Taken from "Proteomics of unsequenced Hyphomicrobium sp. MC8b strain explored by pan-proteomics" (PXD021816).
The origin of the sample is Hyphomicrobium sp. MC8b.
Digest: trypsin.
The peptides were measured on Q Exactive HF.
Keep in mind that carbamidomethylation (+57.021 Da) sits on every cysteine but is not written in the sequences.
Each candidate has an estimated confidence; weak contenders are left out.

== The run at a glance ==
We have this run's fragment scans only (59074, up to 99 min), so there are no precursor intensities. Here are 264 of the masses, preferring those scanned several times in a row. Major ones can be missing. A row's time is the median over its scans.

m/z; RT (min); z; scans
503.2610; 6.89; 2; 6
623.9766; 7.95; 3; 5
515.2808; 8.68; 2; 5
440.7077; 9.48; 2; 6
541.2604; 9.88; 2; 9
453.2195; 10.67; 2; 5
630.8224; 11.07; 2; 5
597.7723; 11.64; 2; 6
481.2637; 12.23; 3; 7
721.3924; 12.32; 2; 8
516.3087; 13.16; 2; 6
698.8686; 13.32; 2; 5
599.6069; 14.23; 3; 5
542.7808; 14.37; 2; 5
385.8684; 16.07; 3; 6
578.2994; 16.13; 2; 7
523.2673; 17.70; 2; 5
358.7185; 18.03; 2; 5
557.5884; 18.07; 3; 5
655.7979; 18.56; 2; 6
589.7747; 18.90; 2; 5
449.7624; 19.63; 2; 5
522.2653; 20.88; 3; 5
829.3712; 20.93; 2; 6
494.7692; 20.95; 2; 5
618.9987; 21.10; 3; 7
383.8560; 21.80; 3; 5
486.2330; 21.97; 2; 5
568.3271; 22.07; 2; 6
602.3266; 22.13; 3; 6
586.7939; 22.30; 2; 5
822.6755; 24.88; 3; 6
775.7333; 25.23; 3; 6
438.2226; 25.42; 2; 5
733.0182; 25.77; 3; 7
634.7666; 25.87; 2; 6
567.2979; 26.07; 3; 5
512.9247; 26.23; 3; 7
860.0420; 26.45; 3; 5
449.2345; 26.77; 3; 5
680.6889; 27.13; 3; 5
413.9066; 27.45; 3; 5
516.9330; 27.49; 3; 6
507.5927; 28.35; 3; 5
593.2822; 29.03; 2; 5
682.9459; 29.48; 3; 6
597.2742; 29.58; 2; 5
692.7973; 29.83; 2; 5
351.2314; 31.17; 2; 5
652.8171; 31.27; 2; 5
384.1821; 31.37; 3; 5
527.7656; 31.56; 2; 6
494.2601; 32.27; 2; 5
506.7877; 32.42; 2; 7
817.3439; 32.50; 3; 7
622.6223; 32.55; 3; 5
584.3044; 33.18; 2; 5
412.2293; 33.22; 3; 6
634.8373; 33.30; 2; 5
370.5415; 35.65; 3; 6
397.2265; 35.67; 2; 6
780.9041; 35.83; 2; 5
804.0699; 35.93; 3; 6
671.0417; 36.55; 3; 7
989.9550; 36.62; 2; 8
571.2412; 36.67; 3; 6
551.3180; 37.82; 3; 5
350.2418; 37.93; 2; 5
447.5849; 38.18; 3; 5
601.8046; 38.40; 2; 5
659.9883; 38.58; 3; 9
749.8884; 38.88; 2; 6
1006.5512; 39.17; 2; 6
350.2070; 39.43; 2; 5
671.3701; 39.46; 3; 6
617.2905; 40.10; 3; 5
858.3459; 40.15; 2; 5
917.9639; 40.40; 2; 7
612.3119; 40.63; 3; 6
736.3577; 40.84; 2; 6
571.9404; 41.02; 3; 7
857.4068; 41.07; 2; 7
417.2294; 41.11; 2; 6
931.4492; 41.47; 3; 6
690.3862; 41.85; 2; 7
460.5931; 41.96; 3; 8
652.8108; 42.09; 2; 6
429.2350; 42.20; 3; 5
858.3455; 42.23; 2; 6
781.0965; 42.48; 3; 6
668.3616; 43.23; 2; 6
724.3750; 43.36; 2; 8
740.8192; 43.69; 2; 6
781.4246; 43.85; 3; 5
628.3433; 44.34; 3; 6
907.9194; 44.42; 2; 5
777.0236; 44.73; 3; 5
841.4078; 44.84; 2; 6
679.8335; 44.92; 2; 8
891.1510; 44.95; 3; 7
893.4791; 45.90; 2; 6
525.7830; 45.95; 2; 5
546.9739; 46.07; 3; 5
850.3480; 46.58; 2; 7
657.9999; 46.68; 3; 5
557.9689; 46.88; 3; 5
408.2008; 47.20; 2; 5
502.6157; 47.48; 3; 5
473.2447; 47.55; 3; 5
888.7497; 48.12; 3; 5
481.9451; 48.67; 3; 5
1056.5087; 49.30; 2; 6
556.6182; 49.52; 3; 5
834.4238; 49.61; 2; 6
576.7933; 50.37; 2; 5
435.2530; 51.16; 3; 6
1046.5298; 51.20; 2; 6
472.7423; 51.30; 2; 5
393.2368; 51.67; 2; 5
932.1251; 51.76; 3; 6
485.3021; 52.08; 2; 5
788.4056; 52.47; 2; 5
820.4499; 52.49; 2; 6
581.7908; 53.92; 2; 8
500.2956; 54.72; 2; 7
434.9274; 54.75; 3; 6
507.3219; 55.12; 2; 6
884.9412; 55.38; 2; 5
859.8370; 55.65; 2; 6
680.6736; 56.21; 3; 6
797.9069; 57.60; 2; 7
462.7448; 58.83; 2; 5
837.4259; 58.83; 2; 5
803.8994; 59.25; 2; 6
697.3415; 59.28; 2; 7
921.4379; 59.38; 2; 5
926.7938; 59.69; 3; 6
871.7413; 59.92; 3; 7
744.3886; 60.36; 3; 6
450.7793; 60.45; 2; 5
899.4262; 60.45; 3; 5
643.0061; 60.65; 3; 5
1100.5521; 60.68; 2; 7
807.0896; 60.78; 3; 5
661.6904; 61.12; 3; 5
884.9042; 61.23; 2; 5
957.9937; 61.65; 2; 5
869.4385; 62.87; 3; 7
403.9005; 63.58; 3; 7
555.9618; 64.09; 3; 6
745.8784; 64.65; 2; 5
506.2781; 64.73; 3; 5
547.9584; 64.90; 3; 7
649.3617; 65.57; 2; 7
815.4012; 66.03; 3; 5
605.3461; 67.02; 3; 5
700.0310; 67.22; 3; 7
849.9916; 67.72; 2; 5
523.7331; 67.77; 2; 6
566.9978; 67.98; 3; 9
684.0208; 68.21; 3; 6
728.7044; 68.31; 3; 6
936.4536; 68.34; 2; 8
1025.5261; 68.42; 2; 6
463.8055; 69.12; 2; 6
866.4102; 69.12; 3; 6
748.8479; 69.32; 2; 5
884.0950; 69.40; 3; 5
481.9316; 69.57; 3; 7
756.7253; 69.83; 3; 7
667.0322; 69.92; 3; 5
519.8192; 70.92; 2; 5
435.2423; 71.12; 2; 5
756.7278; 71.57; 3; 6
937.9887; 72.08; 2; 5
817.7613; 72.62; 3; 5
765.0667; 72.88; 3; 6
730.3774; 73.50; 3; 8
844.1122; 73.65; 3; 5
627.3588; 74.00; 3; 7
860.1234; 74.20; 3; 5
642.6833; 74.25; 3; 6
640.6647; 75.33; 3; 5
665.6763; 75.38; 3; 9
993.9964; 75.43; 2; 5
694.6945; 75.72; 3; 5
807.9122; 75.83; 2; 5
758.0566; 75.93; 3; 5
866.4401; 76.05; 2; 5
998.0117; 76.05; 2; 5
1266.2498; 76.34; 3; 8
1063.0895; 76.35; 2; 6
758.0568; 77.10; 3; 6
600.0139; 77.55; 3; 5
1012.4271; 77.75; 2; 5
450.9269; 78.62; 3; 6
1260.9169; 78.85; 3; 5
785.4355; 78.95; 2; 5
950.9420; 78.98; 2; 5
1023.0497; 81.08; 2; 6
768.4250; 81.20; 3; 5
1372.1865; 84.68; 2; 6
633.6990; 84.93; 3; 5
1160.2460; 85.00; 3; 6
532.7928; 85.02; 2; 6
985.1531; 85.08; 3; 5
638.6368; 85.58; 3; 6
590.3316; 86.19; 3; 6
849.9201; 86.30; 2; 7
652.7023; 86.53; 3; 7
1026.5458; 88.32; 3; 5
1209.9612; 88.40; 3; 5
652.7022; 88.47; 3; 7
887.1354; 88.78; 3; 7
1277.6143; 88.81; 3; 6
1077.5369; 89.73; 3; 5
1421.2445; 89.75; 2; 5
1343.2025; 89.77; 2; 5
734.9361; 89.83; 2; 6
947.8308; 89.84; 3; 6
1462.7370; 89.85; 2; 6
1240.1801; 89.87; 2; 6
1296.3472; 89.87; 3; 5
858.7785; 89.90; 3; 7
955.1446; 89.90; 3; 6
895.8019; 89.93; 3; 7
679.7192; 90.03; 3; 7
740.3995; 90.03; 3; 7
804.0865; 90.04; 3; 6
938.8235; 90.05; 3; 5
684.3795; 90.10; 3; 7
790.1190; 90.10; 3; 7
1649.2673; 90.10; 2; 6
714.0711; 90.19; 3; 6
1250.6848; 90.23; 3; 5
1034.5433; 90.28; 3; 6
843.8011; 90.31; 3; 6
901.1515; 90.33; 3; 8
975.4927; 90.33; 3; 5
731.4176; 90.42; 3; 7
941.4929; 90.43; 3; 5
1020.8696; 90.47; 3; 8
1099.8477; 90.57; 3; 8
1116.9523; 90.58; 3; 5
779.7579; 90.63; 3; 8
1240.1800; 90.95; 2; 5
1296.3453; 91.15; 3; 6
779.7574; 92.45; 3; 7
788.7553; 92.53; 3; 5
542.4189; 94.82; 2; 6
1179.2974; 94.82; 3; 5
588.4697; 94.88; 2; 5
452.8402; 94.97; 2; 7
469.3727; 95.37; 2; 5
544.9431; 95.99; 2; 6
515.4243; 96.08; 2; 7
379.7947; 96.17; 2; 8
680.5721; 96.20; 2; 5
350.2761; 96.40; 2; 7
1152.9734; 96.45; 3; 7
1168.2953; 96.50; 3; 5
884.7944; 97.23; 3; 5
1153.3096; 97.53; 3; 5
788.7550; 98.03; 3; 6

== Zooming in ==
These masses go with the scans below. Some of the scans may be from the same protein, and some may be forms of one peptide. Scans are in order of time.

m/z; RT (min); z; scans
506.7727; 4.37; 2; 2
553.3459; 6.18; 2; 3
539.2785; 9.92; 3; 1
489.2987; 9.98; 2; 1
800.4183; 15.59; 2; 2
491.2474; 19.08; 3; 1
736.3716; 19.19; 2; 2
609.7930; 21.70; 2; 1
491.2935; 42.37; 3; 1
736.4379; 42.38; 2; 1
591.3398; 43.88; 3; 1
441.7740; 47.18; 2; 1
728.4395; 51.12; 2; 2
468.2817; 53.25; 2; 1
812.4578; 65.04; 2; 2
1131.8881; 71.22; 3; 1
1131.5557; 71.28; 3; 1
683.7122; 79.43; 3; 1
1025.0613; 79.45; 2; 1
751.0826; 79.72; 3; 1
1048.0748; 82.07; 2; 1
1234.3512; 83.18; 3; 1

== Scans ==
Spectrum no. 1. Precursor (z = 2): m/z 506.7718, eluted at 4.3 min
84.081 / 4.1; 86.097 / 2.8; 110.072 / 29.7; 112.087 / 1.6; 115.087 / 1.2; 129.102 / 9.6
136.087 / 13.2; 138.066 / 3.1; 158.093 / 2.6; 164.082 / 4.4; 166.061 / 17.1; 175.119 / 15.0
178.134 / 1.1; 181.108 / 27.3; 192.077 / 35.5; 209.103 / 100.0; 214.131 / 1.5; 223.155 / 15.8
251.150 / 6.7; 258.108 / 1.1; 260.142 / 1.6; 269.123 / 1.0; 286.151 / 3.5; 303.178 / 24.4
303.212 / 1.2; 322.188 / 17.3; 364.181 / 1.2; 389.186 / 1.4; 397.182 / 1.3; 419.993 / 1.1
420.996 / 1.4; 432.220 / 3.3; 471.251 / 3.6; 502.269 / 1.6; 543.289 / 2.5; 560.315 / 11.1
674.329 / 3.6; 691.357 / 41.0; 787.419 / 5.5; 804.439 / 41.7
Possible identities:
  AHIMKEQR [confident]
Protein: Small ribosomal subunit protein uS3 (rpsC, A0A1I7NCT6, Hyphomicrobium facile)
Fragment assignments:
ion	m/z
imm K-NH3	84.081
imm L/I	86.097
imm H	110.072
imm R-NH3	112.087
y1-NH3+	158.093
y1+	175.119
a2+	181.108
b2+	209.103
internal HI-CO	223.155
internal HI	251.150
internal EQ	258.108
internal MK	260.142
y2-NH3+	286.151
y2+	303.178
b3+	322.188
internal MKE	389.186
y3+	432.220
y7++	471.251
internal IMKE	502.269
y4-NH3+	543.289
y4+	560.315
y5-NH3+	674.329
y5+	691.357
y6-NH3+	787.419
y6+	804.439

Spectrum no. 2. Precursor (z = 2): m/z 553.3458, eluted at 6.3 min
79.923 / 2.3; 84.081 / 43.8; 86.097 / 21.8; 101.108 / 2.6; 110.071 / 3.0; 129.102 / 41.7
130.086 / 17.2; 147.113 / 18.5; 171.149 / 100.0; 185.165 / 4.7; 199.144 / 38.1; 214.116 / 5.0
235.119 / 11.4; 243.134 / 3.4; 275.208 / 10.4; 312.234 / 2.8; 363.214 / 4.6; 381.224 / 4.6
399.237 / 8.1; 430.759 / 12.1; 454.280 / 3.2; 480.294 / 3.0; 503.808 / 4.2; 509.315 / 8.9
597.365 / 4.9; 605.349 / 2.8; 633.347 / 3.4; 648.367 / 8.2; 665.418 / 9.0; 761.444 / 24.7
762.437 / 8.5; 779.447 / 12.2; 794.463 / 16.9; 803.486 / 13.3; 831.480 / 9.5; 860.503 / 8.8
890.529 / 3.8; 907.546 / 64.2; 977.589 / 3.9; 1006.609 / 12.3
Possible identities:
  VVIERPHKK [confident]
Protein: Small ribosomal subunit protein uS3 (rpsC, A0A1I7NCT6, Hyphomicrobium facile)
Fragment assignments:
ion	m/z
imm K-NH3	84.081
imm L/I	86.097
imm K	101.108
imm H	110.071
y1-H2O+	129.102
y1-NH3+	130.086
y1+	147.113
a2+	171.149
b2+	199.144
internal PH	235.119
internal IE	243.134
y2+	275.208
b3+	312.234
internal PHK	363.214
internal IER-H2O	381.224
internal IER	399.237
y7++	454.280
b8++	480.294
y8++	503.808
y4+	509.315
b5+	597.365
y5+	665.418
y6+	794.463
a7+	803.486
b7+	831.480
y7-NH3+	890.529
y7+	907.546
y8+	1006.609

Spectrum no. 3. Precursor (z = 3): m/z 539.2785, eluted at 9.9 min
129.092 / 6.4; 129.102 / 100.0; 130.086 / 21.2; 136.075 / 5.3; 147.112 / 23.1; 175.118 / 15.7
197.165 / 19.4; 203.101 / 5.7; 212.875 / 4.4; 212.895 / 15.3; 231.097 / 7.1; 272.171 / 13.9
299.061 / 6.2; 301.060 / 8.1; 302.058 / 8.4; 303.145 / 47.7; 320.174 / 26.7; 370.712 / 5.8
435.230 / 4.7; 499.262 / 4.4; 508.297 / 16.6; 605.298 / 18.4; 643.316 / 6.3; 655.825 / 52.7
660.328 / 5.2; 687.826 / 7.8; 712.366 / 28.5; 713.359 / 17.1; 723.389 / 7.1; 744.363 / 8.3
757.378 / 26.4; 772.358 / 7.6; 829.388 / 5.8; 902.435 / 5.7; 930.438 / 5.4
Possible identities:
  KLTEM(ox)QESGAPRPR [confident]
Protein: Small ribosomal subunit protein uS3 (rpsC, A0A1I7NCT6, Hyphomicrobium facile)
Fragment assignments:
ion	m/z
y1+	175.118
y2+	272.171
y7++	370.712
y8++	435.230
y9++	499.262
y4-NH3+	508.297
y12-CH4SO++	655.825
y12++	687.826
y13-CH4SO++	712.366
y7-NH3+	723.389
y13++	744.363

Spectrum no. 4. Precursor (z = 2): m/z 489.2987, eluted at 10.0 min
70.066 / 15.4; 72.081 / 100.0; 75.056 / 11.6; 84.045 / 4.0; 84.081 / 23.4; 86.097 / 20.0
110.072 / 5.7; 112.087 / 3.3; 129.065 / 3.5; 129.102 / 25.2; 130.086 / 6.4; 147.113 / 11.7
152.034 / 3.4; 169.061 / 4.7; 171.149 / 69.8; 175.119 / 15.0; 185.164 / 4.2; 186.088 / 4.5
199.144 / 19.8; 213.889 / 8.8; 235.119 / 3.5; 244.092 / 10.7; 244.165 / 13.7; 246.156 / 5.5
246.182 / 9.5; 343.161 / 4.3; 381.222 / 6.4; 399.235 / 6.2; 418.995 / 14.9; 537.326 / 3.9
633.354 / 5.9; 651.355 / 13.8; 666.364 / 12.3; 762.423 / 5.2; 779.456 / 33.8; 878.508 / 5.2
Compared with scan 2, this peptide measures about 128.09 Da lighter. The peaks in common include scan 2's b2+ and y1+. Moved by the same mass: that scan's y4+ to 381.222 (y3+ here), y5+ to 537.326 (y4+ here), y6+ to 666.364 (y5+ here), y7+ to 779.456 (y6+ here), y8+ to 878.508 (y7+ here).
Possible identities:
  VVIERPHK [confident]
Protein: Small ribosomal subunit protein uS3 (rpsC, A0A1I7NCT6, Hyphomicrobium facile)
Fragment assignments:
ion	m/z
imm P	70.066
imm V	72.081
imm E-H2O	84.045
imm K-NH3	84.081
imm L/I	86.097
imm H	110.072
imm R-NH3	112.087
y1-H2O+	129.102
y1-NH3+	130.086
y1+	147.113
a2+	171.149
b2+	199.144
internal PH	235.119
y3+	381.222
internal IER	399.235
y4+	537.326
y5+	666.364
y6-NH3+	762.423
y6+	779.456
y7+	878.508

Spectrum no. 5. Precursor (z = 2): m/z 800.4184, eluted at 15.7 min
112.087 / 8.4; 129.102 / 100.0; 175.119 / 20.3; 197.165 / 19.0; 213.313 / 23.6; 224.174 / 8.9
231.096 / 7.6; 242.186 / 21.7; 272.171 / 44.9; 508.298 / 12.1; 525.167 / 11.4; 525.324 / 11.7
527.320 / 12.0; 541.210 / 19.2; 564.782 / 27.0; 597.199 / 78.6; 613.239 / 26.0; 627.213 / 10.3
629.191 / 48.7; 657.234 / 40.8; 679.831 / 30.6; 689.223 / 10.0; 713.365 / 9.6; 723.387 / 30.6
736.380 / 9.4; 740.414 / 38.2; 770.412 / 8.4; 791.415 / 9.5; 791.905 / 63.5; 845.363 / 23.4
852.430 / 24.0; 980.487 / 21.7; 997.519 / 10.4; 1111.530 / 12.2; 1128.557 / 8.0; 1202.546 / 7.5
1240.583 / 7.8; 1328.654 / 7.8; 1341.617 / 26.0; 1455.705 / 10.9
Against scan 3, the neutral mass is about 15.99 Da lighter. Recurring here: scan 3's y1+ and y2+. Shifted by that mass, divided by the ion's charge: scan 3's y12++ to 679.831, y13++ to 736.380.
Possible identities:
  KLTEMQESGAPRPR [confident]
Protein: Small ribosomal subunit protein uS3 (rpsC, A0A1I7NCT6, Hyphomicrobium facile)
Fragment assignments:
ion	m/z
imm R-NH3	112.087
y1+	175.119
b2-H2O+	224.174
internal TE	231.096
b2+	242.186
y2+	272.171
y4-NH3+	508.298
y4+	525.324
y10++	564.782
y12++	679.831
b13++	713.365
y7-NH3+	723.387
y13++	736.380
y7+	740.414
parent-H2O++	791.415
parent-NH3++	791.905
y8-NH3+	852.430
y9-NH3+	980.487
y9+	997.519
y10-NH3+	1111.530
y10+	1128.557
y11-NH3+	1240.583
b12+	1328.654
y12-NH3+	1341.617

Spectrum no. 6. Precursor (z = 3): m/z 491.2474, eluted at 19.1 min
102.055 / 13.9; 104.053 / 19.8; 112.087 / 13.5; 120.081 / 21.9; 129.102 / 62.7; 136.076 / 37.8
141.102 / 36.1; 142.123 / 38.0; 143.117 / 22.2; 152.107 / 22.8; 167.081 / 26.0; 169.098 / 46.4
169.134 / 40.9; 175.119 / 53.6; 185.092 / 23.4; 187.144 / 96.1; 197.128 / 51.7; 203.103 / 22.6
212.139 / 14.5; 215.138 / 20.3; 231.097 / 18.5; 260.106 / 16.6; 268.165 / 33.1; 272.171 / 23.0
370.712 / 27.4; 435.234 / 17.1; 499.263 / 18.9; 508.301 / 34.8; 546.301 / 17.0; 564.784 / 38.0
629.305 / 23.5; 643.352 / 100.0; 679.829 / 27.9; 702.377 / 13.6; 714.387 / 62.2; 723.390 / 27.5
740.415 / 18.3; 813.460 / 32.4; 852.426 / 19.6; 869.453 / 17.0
Compared with scan 5, this peptide measures about 128.10 Da lighter. Recurring here: that scan's y1+, y2+, y7+, y10++ and y12++.
Possible identities:
  LTEMQESGAPRPR [confident]
Protein: Small ribosomal subunit protein uS3 (rpsC, A0A1I7NCT6, Hyphomicrobium facile)
Fragment assignments:
ion	m/z
imm E	102.055
imm M	104.053
imm R-NH3	112.087
internal AP-CO	141.102
internal AP	169.098
y1+	175.119
a2+	187.144
b2-H2O+	197.128
internal TE-CO	203.103
b2+	215.138
internal TE	231.097
internal MQ	260.106
y2+	272.171
y7++	370.712
y8++	435.234
y9++	499.263
y4-NH3+	508.301
y10++	564.784
y11++	629.305
y12++	679.829
y7-NH3+	723.390
y7+	740.415
y8-NH3+	852.426
y8+	869.453

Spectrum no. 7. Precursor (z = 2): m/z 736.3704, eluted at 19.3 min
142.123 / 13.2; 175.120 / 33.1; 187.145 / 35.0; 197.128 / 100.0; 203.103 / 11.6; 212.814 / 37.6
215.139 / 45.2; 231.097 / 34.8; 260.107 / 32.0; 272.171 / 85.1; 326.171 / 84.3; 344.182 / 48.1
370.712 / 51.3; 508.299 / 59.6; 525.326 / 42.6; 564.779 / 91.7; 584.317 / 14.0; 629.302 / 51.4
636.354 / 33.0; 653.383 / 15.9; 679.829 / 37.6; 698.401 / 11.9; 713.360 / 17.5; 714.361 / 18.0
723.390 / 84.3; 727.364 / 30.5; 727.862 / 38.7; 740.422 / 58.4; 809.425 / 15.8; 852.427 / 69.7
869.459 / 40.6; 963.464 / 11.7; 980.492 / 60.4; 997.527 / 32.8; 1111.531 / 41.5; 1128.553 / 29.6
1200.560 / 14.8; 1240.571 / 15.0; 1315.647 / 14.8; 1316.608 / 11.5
Same neutral mass as scan 6, in a different charge state and at about the same time. Recurring here: that scan's y1+, y2+, y7+, y7++, y8+, y10++, y11++ and y12++.
Possible identities:
  LTEMQESGAPRPR [confident]
Protein: Small ribosomal subunit protein uS3 (rpsC, A0A1I7NCT6, Hyphomicrobium facile)
Fragment assignments:
ion	m/z
y1+	175.120
a2+	187.145
b2-H2O+	197.128
internal TE-CO	203.103
b2+	215.139
internal TE	231.097
internal MQ	260.107
y2+	272.171
b3-H2O+	326.171
b3+	344.182
y7++	370.712
y4-NH3+	508.299
y4+	525.326
y10++	564.779
y11++	629.302
y6-NH3+	636.354
y6+	653.383
y12++	679.829
y7-NH3+	723.390
parent-H2O++	727.364
parent-NH3++	727.862
y7+	740.422
y8-NH3+	852.427
y8+	869.459
y9-NH3+	980.492
y9+	997.527
y10-NH3+	1111.531
y10+	1128.553
b11+	1200.560
y11-NH3+	1240.571

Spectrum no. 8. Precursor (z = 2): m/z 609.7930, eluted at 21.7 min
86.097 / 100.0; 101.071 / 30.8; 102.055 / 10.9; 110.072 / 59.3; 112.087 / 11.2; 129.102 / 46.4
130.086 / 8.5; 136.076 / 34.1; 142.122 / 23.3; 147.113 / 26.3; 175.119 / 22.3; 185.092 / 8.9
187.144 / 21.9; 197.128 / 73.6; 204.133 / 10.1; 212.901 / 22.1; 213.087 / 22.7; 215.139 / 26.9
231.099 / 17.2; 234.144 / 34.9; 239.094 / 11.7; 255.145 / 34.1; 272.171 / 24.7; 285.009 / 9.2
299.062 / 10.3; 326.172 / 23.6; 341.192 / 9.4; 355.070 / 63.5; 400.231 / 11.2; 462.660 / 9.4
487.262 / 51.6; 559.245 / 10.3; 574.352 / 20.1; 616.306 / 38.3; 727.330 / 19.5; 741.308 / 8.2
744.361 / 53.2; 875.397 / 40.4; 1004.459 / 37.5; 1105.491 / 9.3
Against scan 6, this peptide measures about 253.15 Da lighter. Recurring here: that scan's b2+, y1+ and y2+. Shifted by that mass: scan 6's y7+ to 487.262 (y5+ here), y8+ to 616.306 (y6+ here).
Possible identities:
  LTEMQESGAPR [confident]
Protein: Small ribosomal subunit protein uS3 (rpsC, A0A1I7NCT6, Hyphomicrobium facile)
Fragment assignments:
ion	m/z
imm L/I	86.097
imm Q	101.071
imm E	102.055
imm R-NH3	112.087
y1+	175.119
a2+	187.144
b2-H2O+	197.128
internal TE-H2O	213.087
b2+	215.139
internal TE	231.099
y2-NH3+	255.145
y2+	272.171
b3-H2O+	326.172
y4+	400.231
y5+	487.262
y6+	616.306
y7-NH3+	727.330
y7+	744.361
y8+	875.397
y9+	1004.459
y10+	1105.491

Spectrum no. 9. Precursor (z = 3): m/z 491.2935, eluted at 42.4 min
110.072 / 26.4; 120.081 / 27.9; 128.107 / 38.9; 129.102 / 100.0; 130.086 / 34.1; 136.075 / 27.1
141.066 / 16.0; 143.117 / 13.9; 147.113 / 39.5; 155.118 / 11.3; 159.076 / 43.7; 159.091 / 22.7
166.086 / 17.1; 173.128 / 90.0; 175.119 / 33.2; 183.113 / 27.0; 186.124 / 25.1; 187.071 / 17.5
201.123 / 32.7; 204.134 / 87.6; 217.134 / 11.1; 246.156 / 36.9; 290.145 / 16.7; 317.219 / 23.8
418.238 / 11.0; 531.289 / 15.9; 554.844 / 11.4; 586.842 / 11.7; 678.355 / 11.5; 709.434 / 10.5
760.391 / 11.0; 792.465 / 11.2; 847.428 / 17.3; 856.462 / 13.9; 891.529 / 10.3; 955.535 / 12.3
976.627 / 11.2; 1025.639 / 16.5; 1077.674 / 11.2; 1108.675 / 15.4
Possible identities:
  VTVM(ox)TARPGILIGK [fairly confident]
Protein: Small ribosomal subunit protein uS3 (rpsC, A0A1I7NCT6, Hyphomicrobium facile)
Fragment assignments:
ion	m/z
y1-H2O+	129.102
y1-NH3+	130.086
y1+	147.113
a2+	173.128
b2-H2O+	183.113
y2-H2O+	186.124
b2+	201.123
y2+	204.134
y3+	317.219
y11-CH4SO++	554.844
y11++	586.842
y10+	1025.639
y11-CH4SO+	1108.675

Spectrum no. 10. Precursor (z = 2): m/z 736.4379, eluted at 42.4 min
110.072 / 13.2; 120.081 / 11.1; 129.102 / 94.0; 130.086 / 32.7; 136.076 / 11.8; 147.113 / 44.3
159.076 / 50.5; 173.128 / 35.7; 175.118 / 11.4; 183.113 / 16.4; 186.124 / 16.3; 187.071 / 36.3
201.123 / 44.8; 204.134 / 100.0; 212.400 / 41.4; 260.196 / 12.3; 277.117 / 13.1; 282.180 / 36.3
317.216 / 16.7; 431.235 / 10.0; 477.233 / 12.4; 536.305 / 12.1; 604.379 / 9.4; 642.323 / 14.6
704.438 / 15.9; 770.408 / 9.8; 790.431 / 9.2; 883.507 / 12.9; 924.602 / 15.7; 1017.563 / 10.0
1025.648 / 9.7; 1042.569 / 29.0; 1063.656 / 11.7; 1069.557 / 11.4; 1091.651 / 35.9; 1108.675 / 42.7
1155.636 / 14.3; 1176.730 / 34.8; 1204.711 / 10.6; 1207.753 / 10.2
The same neutral mass as scan 9, at another charge and at about the same time. Shared peaks include scan 9's b2+, y1+, y2+, y3+ and y10+.
Possible identities:
  VTVM(ox)TARPGILIGK [confident]
Protein: Small ribosomal subunit protein uS3 (rpsC, A0A1I7NCT6, Hyphomicrobium facile)
Fragment assignments:
ion	m/z
y1-H2O+	129.102
y1-NH3+	130.086
y1+	147.113
a2+	173.128
b2-H2O+	183.113
y2-H2O+	186.124
b2+	201.123
y2+	204.134
b3-H2O+	282.180
y3+	317.216
parent-CH4SO++	704.438
y9+	924.602
y10+	1025.648
b10+	1042.569
b11-CH4SO+	1091.651
y11-CH4SO+	1108.675
y12-CH4SO+	1207.753

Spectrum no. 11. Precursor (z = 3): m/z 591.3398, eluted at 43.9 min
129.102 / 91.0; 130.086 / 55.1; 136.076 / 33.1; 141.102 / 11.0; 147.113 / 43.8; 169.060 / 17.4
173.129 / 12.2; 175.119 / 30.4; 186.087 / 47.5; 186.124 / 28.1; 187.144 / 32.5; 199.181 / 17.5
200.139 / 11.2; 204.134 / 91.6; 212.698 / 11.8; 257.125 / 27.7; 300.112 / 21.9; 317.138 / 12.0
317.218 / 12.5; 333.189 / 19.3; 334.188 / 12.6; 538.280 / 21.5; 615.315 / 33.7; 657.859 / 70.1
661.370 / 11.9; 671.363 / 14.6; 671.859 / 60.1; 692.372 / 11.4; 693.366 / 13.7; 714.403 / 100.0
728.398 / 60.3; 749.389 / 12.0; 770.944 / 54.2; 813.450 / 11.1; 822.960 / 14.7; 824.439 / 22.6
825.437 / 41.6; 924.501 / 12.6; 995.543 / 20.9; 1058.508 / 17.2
Against scan 10, this peptide measures about 300.14 Da heavier. Shared peaks include scan 10's y1+, y2+ and y3+.
Possible identities:
  CRVTVMTARPGILIGK [fairly confident]
Protein: Small ribosomal subunit protein uS3 (rpsC, A0A1I7NCT6, Hyphomicrobium facile)
Fragment assignments:
ion	m/z
y1-H2O+	129.102
y1-NH3+	130.086
y1+	147.113
y2-H2O+	186.124
y2+	204.134
b2-NH3+	300.112
b2+	317.138
y3+	317.218
b9++	538.280
b11++	615.315
b12++	671.859
b13++	728.398
b15++	813.450

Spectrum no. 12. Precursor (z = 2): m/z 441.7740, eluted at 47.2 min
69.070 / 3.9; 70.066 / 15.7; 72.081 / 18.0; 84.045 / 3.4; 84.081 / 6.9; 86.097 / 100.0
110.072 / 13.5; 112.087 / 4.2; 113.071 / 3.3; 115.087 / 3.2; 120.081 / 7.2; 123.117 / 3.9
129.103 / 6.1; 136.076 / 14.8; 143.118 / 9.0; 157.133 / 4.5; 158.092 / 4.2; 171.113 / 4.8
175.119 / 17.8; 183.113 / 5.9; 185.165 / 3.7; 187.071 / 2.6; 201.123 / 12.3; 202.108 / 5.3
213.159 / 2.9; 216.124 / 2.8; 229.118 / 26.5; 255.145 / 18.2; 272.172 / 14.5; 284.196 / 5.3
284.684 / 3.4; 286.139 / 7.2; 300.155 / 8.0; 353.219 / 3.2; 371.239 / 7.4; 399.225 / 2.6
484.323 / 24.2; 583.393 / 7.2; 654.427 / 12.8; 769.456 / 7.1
Possible identities:
  IDAVLVPR [leaning]
  LDAVLVPR [doubtful]
Mass alone cannot separate the I and L versions.
Protein: Xaa-Pro aminopeptidase (SAMN04488557_0240, A0A1I7MU32, Hyphomicrobium facile)
Fragment assignments (first sequence):
ion	m/z
imm P	70.066
imm V	72.081
imm L/I	86.097
imm R-NH3	112.087
internal AV-CO	143.118
y1-NH3+	158.092
internal AV	171.113
y1+	175.119
internal VL-CO	185.165
internal DA	187.071
a2+	201.123
internal VL	213.159
b2+	229.118
y2-NH3+	255.145
y2+	272.172
internal AVL	284.196
internal DAV	286.139
b3+	300.155
y3+	371.239
b4+	399.225
y4+	484.323
y5+	583.393
y6+	654.427
y7+	769.456

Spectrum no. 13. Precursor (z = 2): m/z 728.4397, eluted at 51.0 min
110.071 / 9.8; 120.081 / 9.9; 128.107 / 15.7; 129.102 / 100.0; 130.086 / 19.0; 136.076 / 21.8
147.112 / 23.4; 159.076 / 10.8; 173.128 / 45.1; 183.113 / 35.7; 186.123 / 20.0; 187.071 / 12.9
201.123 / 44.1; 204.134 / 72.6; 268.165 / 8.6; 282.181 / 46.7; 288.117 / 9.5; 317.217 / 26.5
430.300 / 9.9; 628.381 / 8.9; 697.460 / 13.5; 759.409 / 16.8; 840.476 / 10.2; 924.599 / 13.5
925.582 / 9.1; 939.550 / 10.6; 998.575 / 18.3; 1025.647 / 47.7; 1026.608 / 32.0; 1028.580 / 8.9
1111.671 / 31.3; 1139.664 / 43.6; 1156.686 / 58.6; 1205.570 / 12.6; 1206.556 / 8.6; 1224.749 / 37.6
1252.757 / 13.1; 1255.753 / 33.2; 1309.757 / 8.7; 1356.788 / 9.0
Compared with scan 9, the neutral mass is about 15.99 Da lighter. Recurring here: scan 9's b2+, y1+, y2+, y3+ and y10+.
Possible identities:
  VTVMTARPGILIGK [confident]
Protein: Small ribosomal subunit protein uS3 (rpsC, A0A1I7NCT6, Hyphomicrobium facile)
Fragment assignments:
ion	m/z
y1-H2O+	129.102
y1-NH3+	130.086
y1+	147.112
a2+	173.128
b2-H2O+	183.113
y2-H2O+	186.123
b2+	201.123
y2+	204.134
internal PGI	268.165
b3-H2O+	282.181
y3+	317.217
y4+	430.300
y12++	628.381
y7+	697.460
y9+	924.599
y10+	1025.647
a11+	1111.671
b11+	1139.664
y11+	1156.686
y12+	1255.753
b13+	1309.757

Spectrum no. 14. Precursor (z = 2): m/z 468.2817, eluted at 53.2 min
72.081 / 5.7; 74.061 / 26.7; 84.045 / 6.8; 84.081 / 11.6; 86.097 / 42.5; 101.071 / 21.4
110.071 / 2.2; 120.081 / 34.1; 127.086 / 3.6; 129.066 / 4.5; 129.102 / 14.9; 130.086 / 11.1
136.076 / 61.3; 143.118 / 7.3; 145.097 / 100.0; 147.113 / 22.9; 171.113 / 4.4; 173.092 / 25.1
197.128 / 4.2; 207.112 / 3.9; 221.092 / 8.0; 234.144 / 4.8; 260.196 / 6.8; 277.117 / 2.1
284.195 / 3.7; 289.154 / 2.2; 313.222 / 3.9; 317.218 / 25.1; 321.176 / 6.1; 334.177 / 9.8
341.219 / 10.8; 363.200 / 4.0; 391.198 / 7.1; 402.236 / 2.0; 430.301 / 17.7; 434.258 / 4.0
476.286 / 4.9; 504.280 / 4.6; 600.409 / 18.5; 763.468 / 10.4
Possible identities:
  TAYGIIGIK [confident]
Protein: Small ribosomal subunit protein uS3 (rpsC, A0A1I7NCT6, Hyphomicrobium facile)
Fragment assignments:
ion	m/z
a1+	74.061
imm K-NH3	84.081
imm L/I	86.097
y1-H2O+	129.102
y1-NH3+	130.086
imm Y	136.076
internal GI-CO	143.118
a2+	145.097
y1+	147.113
internal GI	171.113
b2+	173.092
internal YG	221.092
y2+	260.196
internal GII	284.195
y3+	317.218
internal YGI	334.177
internal GIIG	341.219
y4+	430.301
y6+	600.409
y7+	763.468

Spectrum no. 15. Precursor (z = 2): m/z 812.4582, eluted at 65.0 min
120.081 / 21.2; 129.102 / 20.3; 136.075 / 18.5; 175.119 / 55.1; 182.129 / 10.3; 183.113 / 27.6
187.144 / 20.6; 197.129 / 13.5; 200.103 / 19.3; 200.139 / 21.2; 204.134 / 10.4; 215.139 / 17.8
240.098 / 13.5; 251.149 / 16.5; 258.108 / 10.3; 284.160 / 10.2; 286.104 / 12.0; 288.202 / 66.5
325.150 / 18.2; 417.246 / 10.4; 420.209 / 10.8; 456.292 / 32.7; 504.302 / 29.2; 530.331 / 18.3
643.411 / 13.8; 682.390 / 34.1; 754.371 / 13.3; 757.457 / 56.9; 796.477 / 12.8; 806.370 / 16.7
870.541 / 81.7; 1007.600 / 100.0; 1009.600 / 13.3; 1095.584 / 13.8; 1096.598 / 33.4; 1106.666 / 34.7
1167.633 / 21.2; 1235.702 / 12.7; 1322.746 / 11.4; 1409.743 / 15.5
Possible identities:
  LTSSEVHLNILEIR [confident]
Protein: Small ribosomal subunit protein uS3 (rpsC, A0A1I7NCT6, Hyphomicrobium facile)
Fragment assignments:
ion	m/z
y1+	175.119
a2+	187.144
b2-H2O+	197.129
b2+	215.139
internal HL	251.149
b3-H2O+	284.160
y2+	288.202
y3+	417.246
y8++	504.302
y4+	530.331
y5+	643.411
b7+	754.371
y6+	757.457
y7+	870.541
y8+	1007.600
y9+	1106.666
y10+	1235.702
y11+	1322.746

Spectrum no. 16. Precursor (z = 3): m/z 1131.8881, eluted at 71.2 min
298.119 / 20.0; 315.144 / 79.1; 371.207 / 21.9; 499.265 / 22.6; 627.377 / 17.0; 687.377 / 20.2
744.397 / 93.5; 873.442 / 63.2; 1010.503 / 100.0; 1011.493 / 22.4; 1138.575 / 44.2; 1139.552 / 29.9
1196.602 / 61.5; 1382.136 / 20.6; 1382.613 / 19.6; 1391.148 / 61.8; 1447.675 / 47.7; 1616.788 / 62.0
Possible identities:
  ALWQIGADFDHGTGHGIGSYLSVHEGPQSISR as its M+1 isotope [fairly confident]
Protein: Xaa-Pro aminopeptidase (SAMN04488557_0240, A0A1I7MU32, Hyphomicrobium facile)
Fragment assignments:
ion	m/z
internal WQ	315.144
b3+	371.207
b4+	499.265
y6+	687.377
y7+	744.397
y8+	873.442
y9+	1010.503
y22++	1138.575
y11+	1196.602
y27-H2O++	1382.136
y27++	1391.148
y28++	1447.675
y15+	1616.788

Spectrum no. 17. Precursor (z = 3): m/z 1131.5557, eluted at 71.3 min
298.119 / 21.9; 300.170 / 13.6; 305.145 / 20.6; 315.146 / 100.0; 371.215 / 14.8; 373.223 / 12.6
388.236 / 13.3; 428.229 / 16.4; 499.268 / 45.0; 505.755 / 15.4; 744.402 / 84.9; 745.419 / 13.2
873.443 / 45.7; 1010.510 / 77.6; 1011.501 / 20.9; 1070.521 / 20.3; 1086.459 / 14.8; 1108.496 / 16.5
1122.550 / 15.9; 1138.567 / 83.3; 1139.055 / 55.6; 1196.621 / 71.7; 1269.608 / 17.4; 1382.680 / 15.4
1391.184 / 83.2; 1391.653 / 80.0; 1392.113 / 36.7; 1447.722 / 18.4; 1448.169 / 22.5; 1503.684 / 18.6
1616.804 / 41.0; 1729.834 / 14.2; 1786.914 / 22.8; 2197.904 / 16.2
Possible identities:
  ALWQIGADFDHGTGHGIGSYLSVHEGPQSISR [fairly confident]
Protein: Xaa-Pro aminopeptidase (SAMN04488557_0240, A0A1I7MU32, Hyphomicrobium facile)
Fragment assignments:
ion	m/z
internal LW	300.170
internal WQ	315.146
b3+	371.215
internal LWQ	428.229
b4+	499.268
y9++	505.755
y7+	744.402
y8+	873.443
y9+	1010.510
y22++	1138.567
y11+	1196.621
y24++	1269.608
y28++	1447.722
y15+	1616.804
y17+	1786.914

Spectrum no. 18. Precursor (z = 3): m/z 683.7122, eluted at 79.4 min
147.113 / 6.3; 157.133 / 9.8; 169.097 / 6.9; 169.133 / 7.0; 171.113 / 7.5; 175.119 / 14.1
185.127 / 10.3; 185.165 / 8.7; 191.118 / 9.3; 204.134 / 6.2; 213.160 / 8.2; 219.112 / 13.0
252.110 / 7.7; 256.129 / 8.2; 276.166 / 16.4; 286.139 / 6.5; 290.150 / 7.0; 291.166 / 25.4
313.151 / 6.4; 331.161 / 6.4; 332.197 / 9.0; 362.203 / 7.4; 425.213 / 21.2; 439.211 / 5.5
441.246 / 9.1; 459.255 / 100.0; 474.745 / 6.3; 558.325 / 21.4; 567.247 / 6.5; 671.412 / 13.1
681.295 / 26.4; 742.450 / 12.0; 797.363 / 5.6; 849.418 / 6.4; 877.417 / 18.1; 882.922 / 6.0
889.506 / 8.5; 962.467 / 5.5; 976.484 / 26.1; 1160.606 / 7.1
Possible identities:
  GSDVAHNPVVLAFAIVPASGK [confident]
Protein: Xaa-Pro aminopeptidase (SAMN04488557_0240, A0A1I7MU32, Hyphomicrobium facile)
Fragment assignments:
ion	m/z
y1+	147.113
internal LA-CO	157.133
internal PA	169.097
internal VA	171.113
internal LA	185.127
internal VL-CO	185.165
internal AF-CO	191.118
y2+	204.134
internal VL	213.160
internal AF	219.112
internal HN	252.110
internal PAS	256.129
internal DVA	286.139
internal AFA	290.150
y3+	291.166
internal PASG	313.151
internal LAF	332.197
y4+	362.203
b9++	439.211
y5-H2O+	441.246
y5+	459.255
y6+	558.325
b6+	567.247
y7+	671.412
b7+	681.295
y8+	742.450
a9+	849.418
b9+	877.417
y9+	889.506
b10+	976.484
b12+	1160.606

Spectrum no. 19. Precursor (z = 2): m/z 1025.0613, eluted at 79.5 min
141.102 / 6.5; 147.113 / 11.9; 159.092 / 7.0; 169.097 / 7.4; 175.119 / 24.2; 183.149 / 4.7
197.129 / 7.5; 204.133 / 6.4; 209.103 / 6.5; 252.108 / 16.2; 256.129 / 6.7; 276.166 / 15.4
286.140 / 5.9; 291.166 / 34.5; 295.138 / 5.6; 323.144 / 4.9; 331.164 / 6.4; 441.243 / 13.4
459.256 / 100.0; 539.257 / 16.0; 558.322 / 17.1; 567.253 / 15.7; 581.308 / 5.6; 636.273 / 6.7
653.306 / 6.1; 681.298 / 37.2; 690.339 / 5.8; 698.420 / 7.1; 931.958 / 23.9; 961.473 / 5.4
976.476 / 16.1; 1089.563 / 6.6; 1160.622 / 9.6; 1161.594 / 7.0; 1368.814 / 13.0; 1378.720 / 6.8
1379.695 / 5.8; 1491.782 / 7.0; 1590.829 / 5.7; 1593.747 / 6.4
The same neutral mass as scan 18, at another charge and at about the same time. The peaks in common include that scan's b7+, b10+, b12+, y1+, y2+, y3+, y5+ and y6+.
Possible identities:
  GSDVAHNPVVLAFAIVPASGK [confident]
Protein: Xaa-Pro aminopeptidase (SAMN04488557_0240, A0A1I7MU32, Hyphomicrobium facile)
Fragment assignments:
ion	m/z
internal PA-CO	141.102
y1+	147.113
internal PA	169.097
internal PV	197.129
y2+	204.133
internal AH	209.103
internal HN	252.108
internal PAS	256.129
internal DVA	286.140
y3+	291.166
internal AHN	323.144
y5-H2O+	441.243
y5+	459.256
a6+	539.257
y6+	558.322
b6+	567.253
b7+	681.298
b10+	976.476
b11+	1089.563
b12+	1160.622
y14+	1368.814
b14+	1378.720
b15+	1491.782

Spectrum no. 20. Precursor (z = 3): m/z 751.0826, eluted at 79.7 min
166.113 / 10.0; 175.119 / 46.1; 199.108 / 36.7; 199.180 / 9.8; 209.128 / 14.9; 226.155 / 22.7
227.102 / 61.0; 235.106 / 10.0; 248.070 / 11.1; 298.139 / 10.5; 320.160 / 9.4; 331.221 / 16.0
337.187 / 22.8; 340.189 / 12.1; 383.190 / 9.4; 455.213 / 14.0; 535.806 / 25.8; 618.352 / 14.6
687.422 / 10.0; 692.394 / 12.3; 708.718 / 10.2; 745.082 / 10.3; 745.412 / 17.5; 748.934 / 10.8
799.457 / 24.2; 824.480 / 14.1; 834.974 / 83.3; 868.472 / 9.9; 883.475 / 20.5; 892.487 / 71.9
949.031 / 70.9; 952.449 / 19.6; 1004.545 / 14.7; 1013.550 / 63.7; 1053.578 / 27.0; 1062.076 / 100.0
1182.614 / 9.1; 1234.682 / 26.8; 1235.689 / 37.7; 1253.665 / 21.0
Possible identities:
  KPEIDATLIAEGIAQQLERR [confident]
Protein: Small ribosomal subunit protein uS3 (rpsC, A0A1I7NCT6, Hyphomicrobium facile)
Fragment assignments:
ion	m/z
y2++	166.113
y1+	175.119
internal PE-CO	199.108
b2-NH3+	209.128
b2+	226.155
internal PE	227.102
y2+	331.221
b3-H2O+	337.187
internal PEI	340.189
internal PEID	455.213
y9++	535.806
y12++	692.394
parent-H2O+++	745.082
parent-NH3+++	745.412
y13++	748.934
y14++	799.457
y15++	834.974
b8+	868.472
y7-NH3+	883.475
y16++	892.487
y17++	949.031
y18-H2O++	1004.545
y18++	1013.550
y9-NH3+	1053.578
y19++	1062.076
y10-NH3+	1182.614
y11-NH3+	1253.665

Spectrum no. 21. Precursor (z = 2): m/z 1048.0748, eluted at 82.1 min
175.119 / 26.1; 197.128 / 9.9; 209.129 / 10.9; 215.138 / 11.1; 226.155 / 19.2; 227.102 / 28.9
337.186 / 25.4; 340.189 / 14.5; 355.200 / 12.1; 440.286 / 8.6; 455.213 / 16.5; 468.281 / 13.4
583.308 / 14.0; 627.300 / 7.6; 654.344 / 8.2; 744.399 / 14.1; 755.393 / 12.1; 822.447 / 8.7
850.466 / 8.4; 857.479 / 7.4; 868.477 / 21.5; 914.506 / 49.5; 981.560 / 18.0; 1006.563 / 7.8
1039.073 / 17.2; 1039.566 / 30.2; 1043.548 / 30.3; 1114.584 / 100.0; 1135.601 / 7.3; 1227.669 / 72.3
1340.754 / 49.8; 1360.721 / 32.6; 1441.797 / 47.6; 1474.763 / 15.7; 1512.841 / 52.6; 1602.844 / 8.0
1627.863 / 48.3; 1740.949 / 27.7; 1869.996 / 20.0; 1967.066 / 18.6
Against scan 20, the neutral mass is about 156.09 Da lighter. Recurring here: scan 20's b2+, b8+ and y1+.
Possible identities:
  KPEIDATLIAEGIAQQLER [confident]
Protein: Small ribosomal subunit protein uS3 (rpsC, A0A1I7NCT6, Hyphomicrobium facile)
Fragment assignments:
ion	m/z
y1+	175.119
internal TL-H2O	197.128
b2-NH3+	209.129
internal TL	215.138
b2+	226.155
internal PE	227.102
b3-H2O+	337.186
internal PEI	340.189
b3+	355.200
a4+	440.286
internal PEID	455.213
b4+	468.281
b5+	583.308
internal PEIDAT	627.300
b6+	654.344
y6+	744.399
b7+	755.393
b8-H2O+	850.466
y7+	857.479
b8+	868.477
y8+	914.506
b9+	981.560
parent-H2O++	1039.073
parent-NH3++	1039.566
y9+	1043.548
y10+	1114.584
y11+	1227.669
y12+	1340.754
y13+	1441.797
y14+	1512.841
y15+	1627.863
y16+	1740.949
y17+	1869.996

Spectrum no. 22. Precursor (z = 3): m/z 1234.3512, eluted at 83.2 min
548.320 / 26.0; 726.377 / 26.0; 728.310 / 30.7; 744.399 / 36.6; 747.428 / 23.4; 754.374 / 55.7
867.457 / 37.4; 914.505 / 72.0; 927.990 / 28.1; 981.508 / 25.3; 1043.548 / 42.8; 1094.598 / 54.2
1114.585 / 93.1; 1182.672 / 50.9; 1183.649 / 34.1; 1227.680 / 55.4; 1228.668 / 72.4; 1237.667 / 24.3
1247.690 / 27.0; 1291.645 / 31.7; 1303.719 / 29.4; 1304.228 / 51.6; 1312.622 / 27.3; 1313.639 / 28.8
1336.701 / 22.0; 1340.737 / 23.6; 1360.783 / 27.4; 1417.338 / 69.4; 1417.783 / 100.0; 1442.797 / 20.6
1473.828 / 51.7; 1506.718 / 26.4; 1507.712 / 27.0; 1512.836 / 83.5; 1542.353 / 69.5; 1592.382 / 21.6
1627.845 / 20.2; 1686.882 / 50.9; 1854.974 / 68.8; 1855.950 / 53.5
Possible identities:
  LTSSEVHLNILEIRKPEIDATLIAEGIAQQLER as its M+1 isotope [fairly confident]
Protein: Small ribosomal subunit protein uS3 (rpsC, A0A1I7NCT6, Hyphomicrobium facile)
Fragment assignments:
ion	m/z
y6-H2O+	726.377
y6+	744.399
b7+	754.374
b8+	867.457
y8+	914.505
b9+	981.508
y9+	1043.548
b10+	1094.598
y10+	1114.585
y21++	1182.672
y11+	1227.680
b22-NH3++	1228.668
y23++	1303.719
y23++ M+1	1304.228
b12+	1336.701
y12+	1340.737
y26++	1473.828
y14+	1512.836
y27++	1542.353
y15+	1627.845

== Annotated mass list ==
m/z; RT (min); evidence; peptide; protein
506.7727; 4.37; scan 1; AHIMKEQR; rpsC
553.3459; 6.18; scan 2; VVIERPHKK; rpsC
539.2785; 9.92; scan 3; KLTEM(ox)QESGAPRPR; rpsC
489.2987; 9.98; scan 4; VVIERPHK; rpsC
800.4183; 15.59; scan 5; KLTEMQESGAPRPR; rpsC
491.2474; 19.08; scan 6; LTEMQESGAPRPR; rpsC
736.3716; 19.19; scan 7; LTEMQESGAPRPR; rpsC
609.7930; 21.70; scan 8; LTEMQESGAPR; rpsC
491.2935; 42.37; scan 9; VTVM(ox)TARPGILIGK; rpsC
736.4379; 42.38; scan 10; VTVM(ox)TARPGILIGK; rpsC
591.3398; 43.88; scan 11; CRVTVMTARPGILIGK; rpsC
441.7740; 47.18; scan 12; IDAVLVPR (I or L uncertain); Xaa-Pro aminopeptidase (A0A1I7MU32)
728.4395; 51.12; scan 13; VTVMTARPGILIGK; rpsC
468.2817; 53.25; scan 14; TAYGIIGIK; rpsC
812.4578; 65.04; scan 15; LTSSEVHLNILEIR; rpsC
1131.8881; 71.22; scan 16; ALWQIGADFDHGTGHGIGSYLSVHEGPQSISR as its M+1 isotope; Xaa-Pro aminopeptidase (A0A1I7MU32)
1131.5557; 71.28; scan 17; ALWQIGADFDHGTGHGIGSYLSVHEGPQSISR; Xaa-Pro aminopeptidase (A0A1I7MU32)
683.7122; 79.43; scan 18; GSDVAHNPVVLAFAIVPASGK; Xaa-Pro aminopeptidase (A0A1I7MU32)
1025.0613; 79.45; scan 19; GSDVAHNPVVLAFAIVPASGK; Xaa-Pro aminopeptidase (A0A1I7MU32)
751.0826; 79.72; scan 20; KPEIDATLIAEGIAQQLERR; rpsC
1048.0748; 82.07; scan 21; KPEIDATLIAEGIAQQLER; rpsC
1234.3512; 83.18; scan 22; LTSSEVHLNILEIRKPEIDATLIAEGIAQQLER as its M+1 isotope; rpsC

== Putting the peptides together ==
- Scans 1, 2, 3, 4, 5, 6, 7, 8, 9, 10, 11, 13, 14, 15, 20, 21 and 22: 13 peptides of Small ribosomal subunit protein uS3 (rpsC, A0A1I7NCT6, Hyphomicrobium facile). These scans cover residues 41-48, 55-79, 94-127, 191-199 and 218-231 of its 280 residues.
- Scans 12, 16, 17, 18 and 19: 3 peptides of Xaa-Pro aminopeptidase (SAMN04488557_0240, A0A1I7MU32, Hyphomicrobium facile). These scans cover residues 30-37, 215-235 and 466-497 of its 603 residues.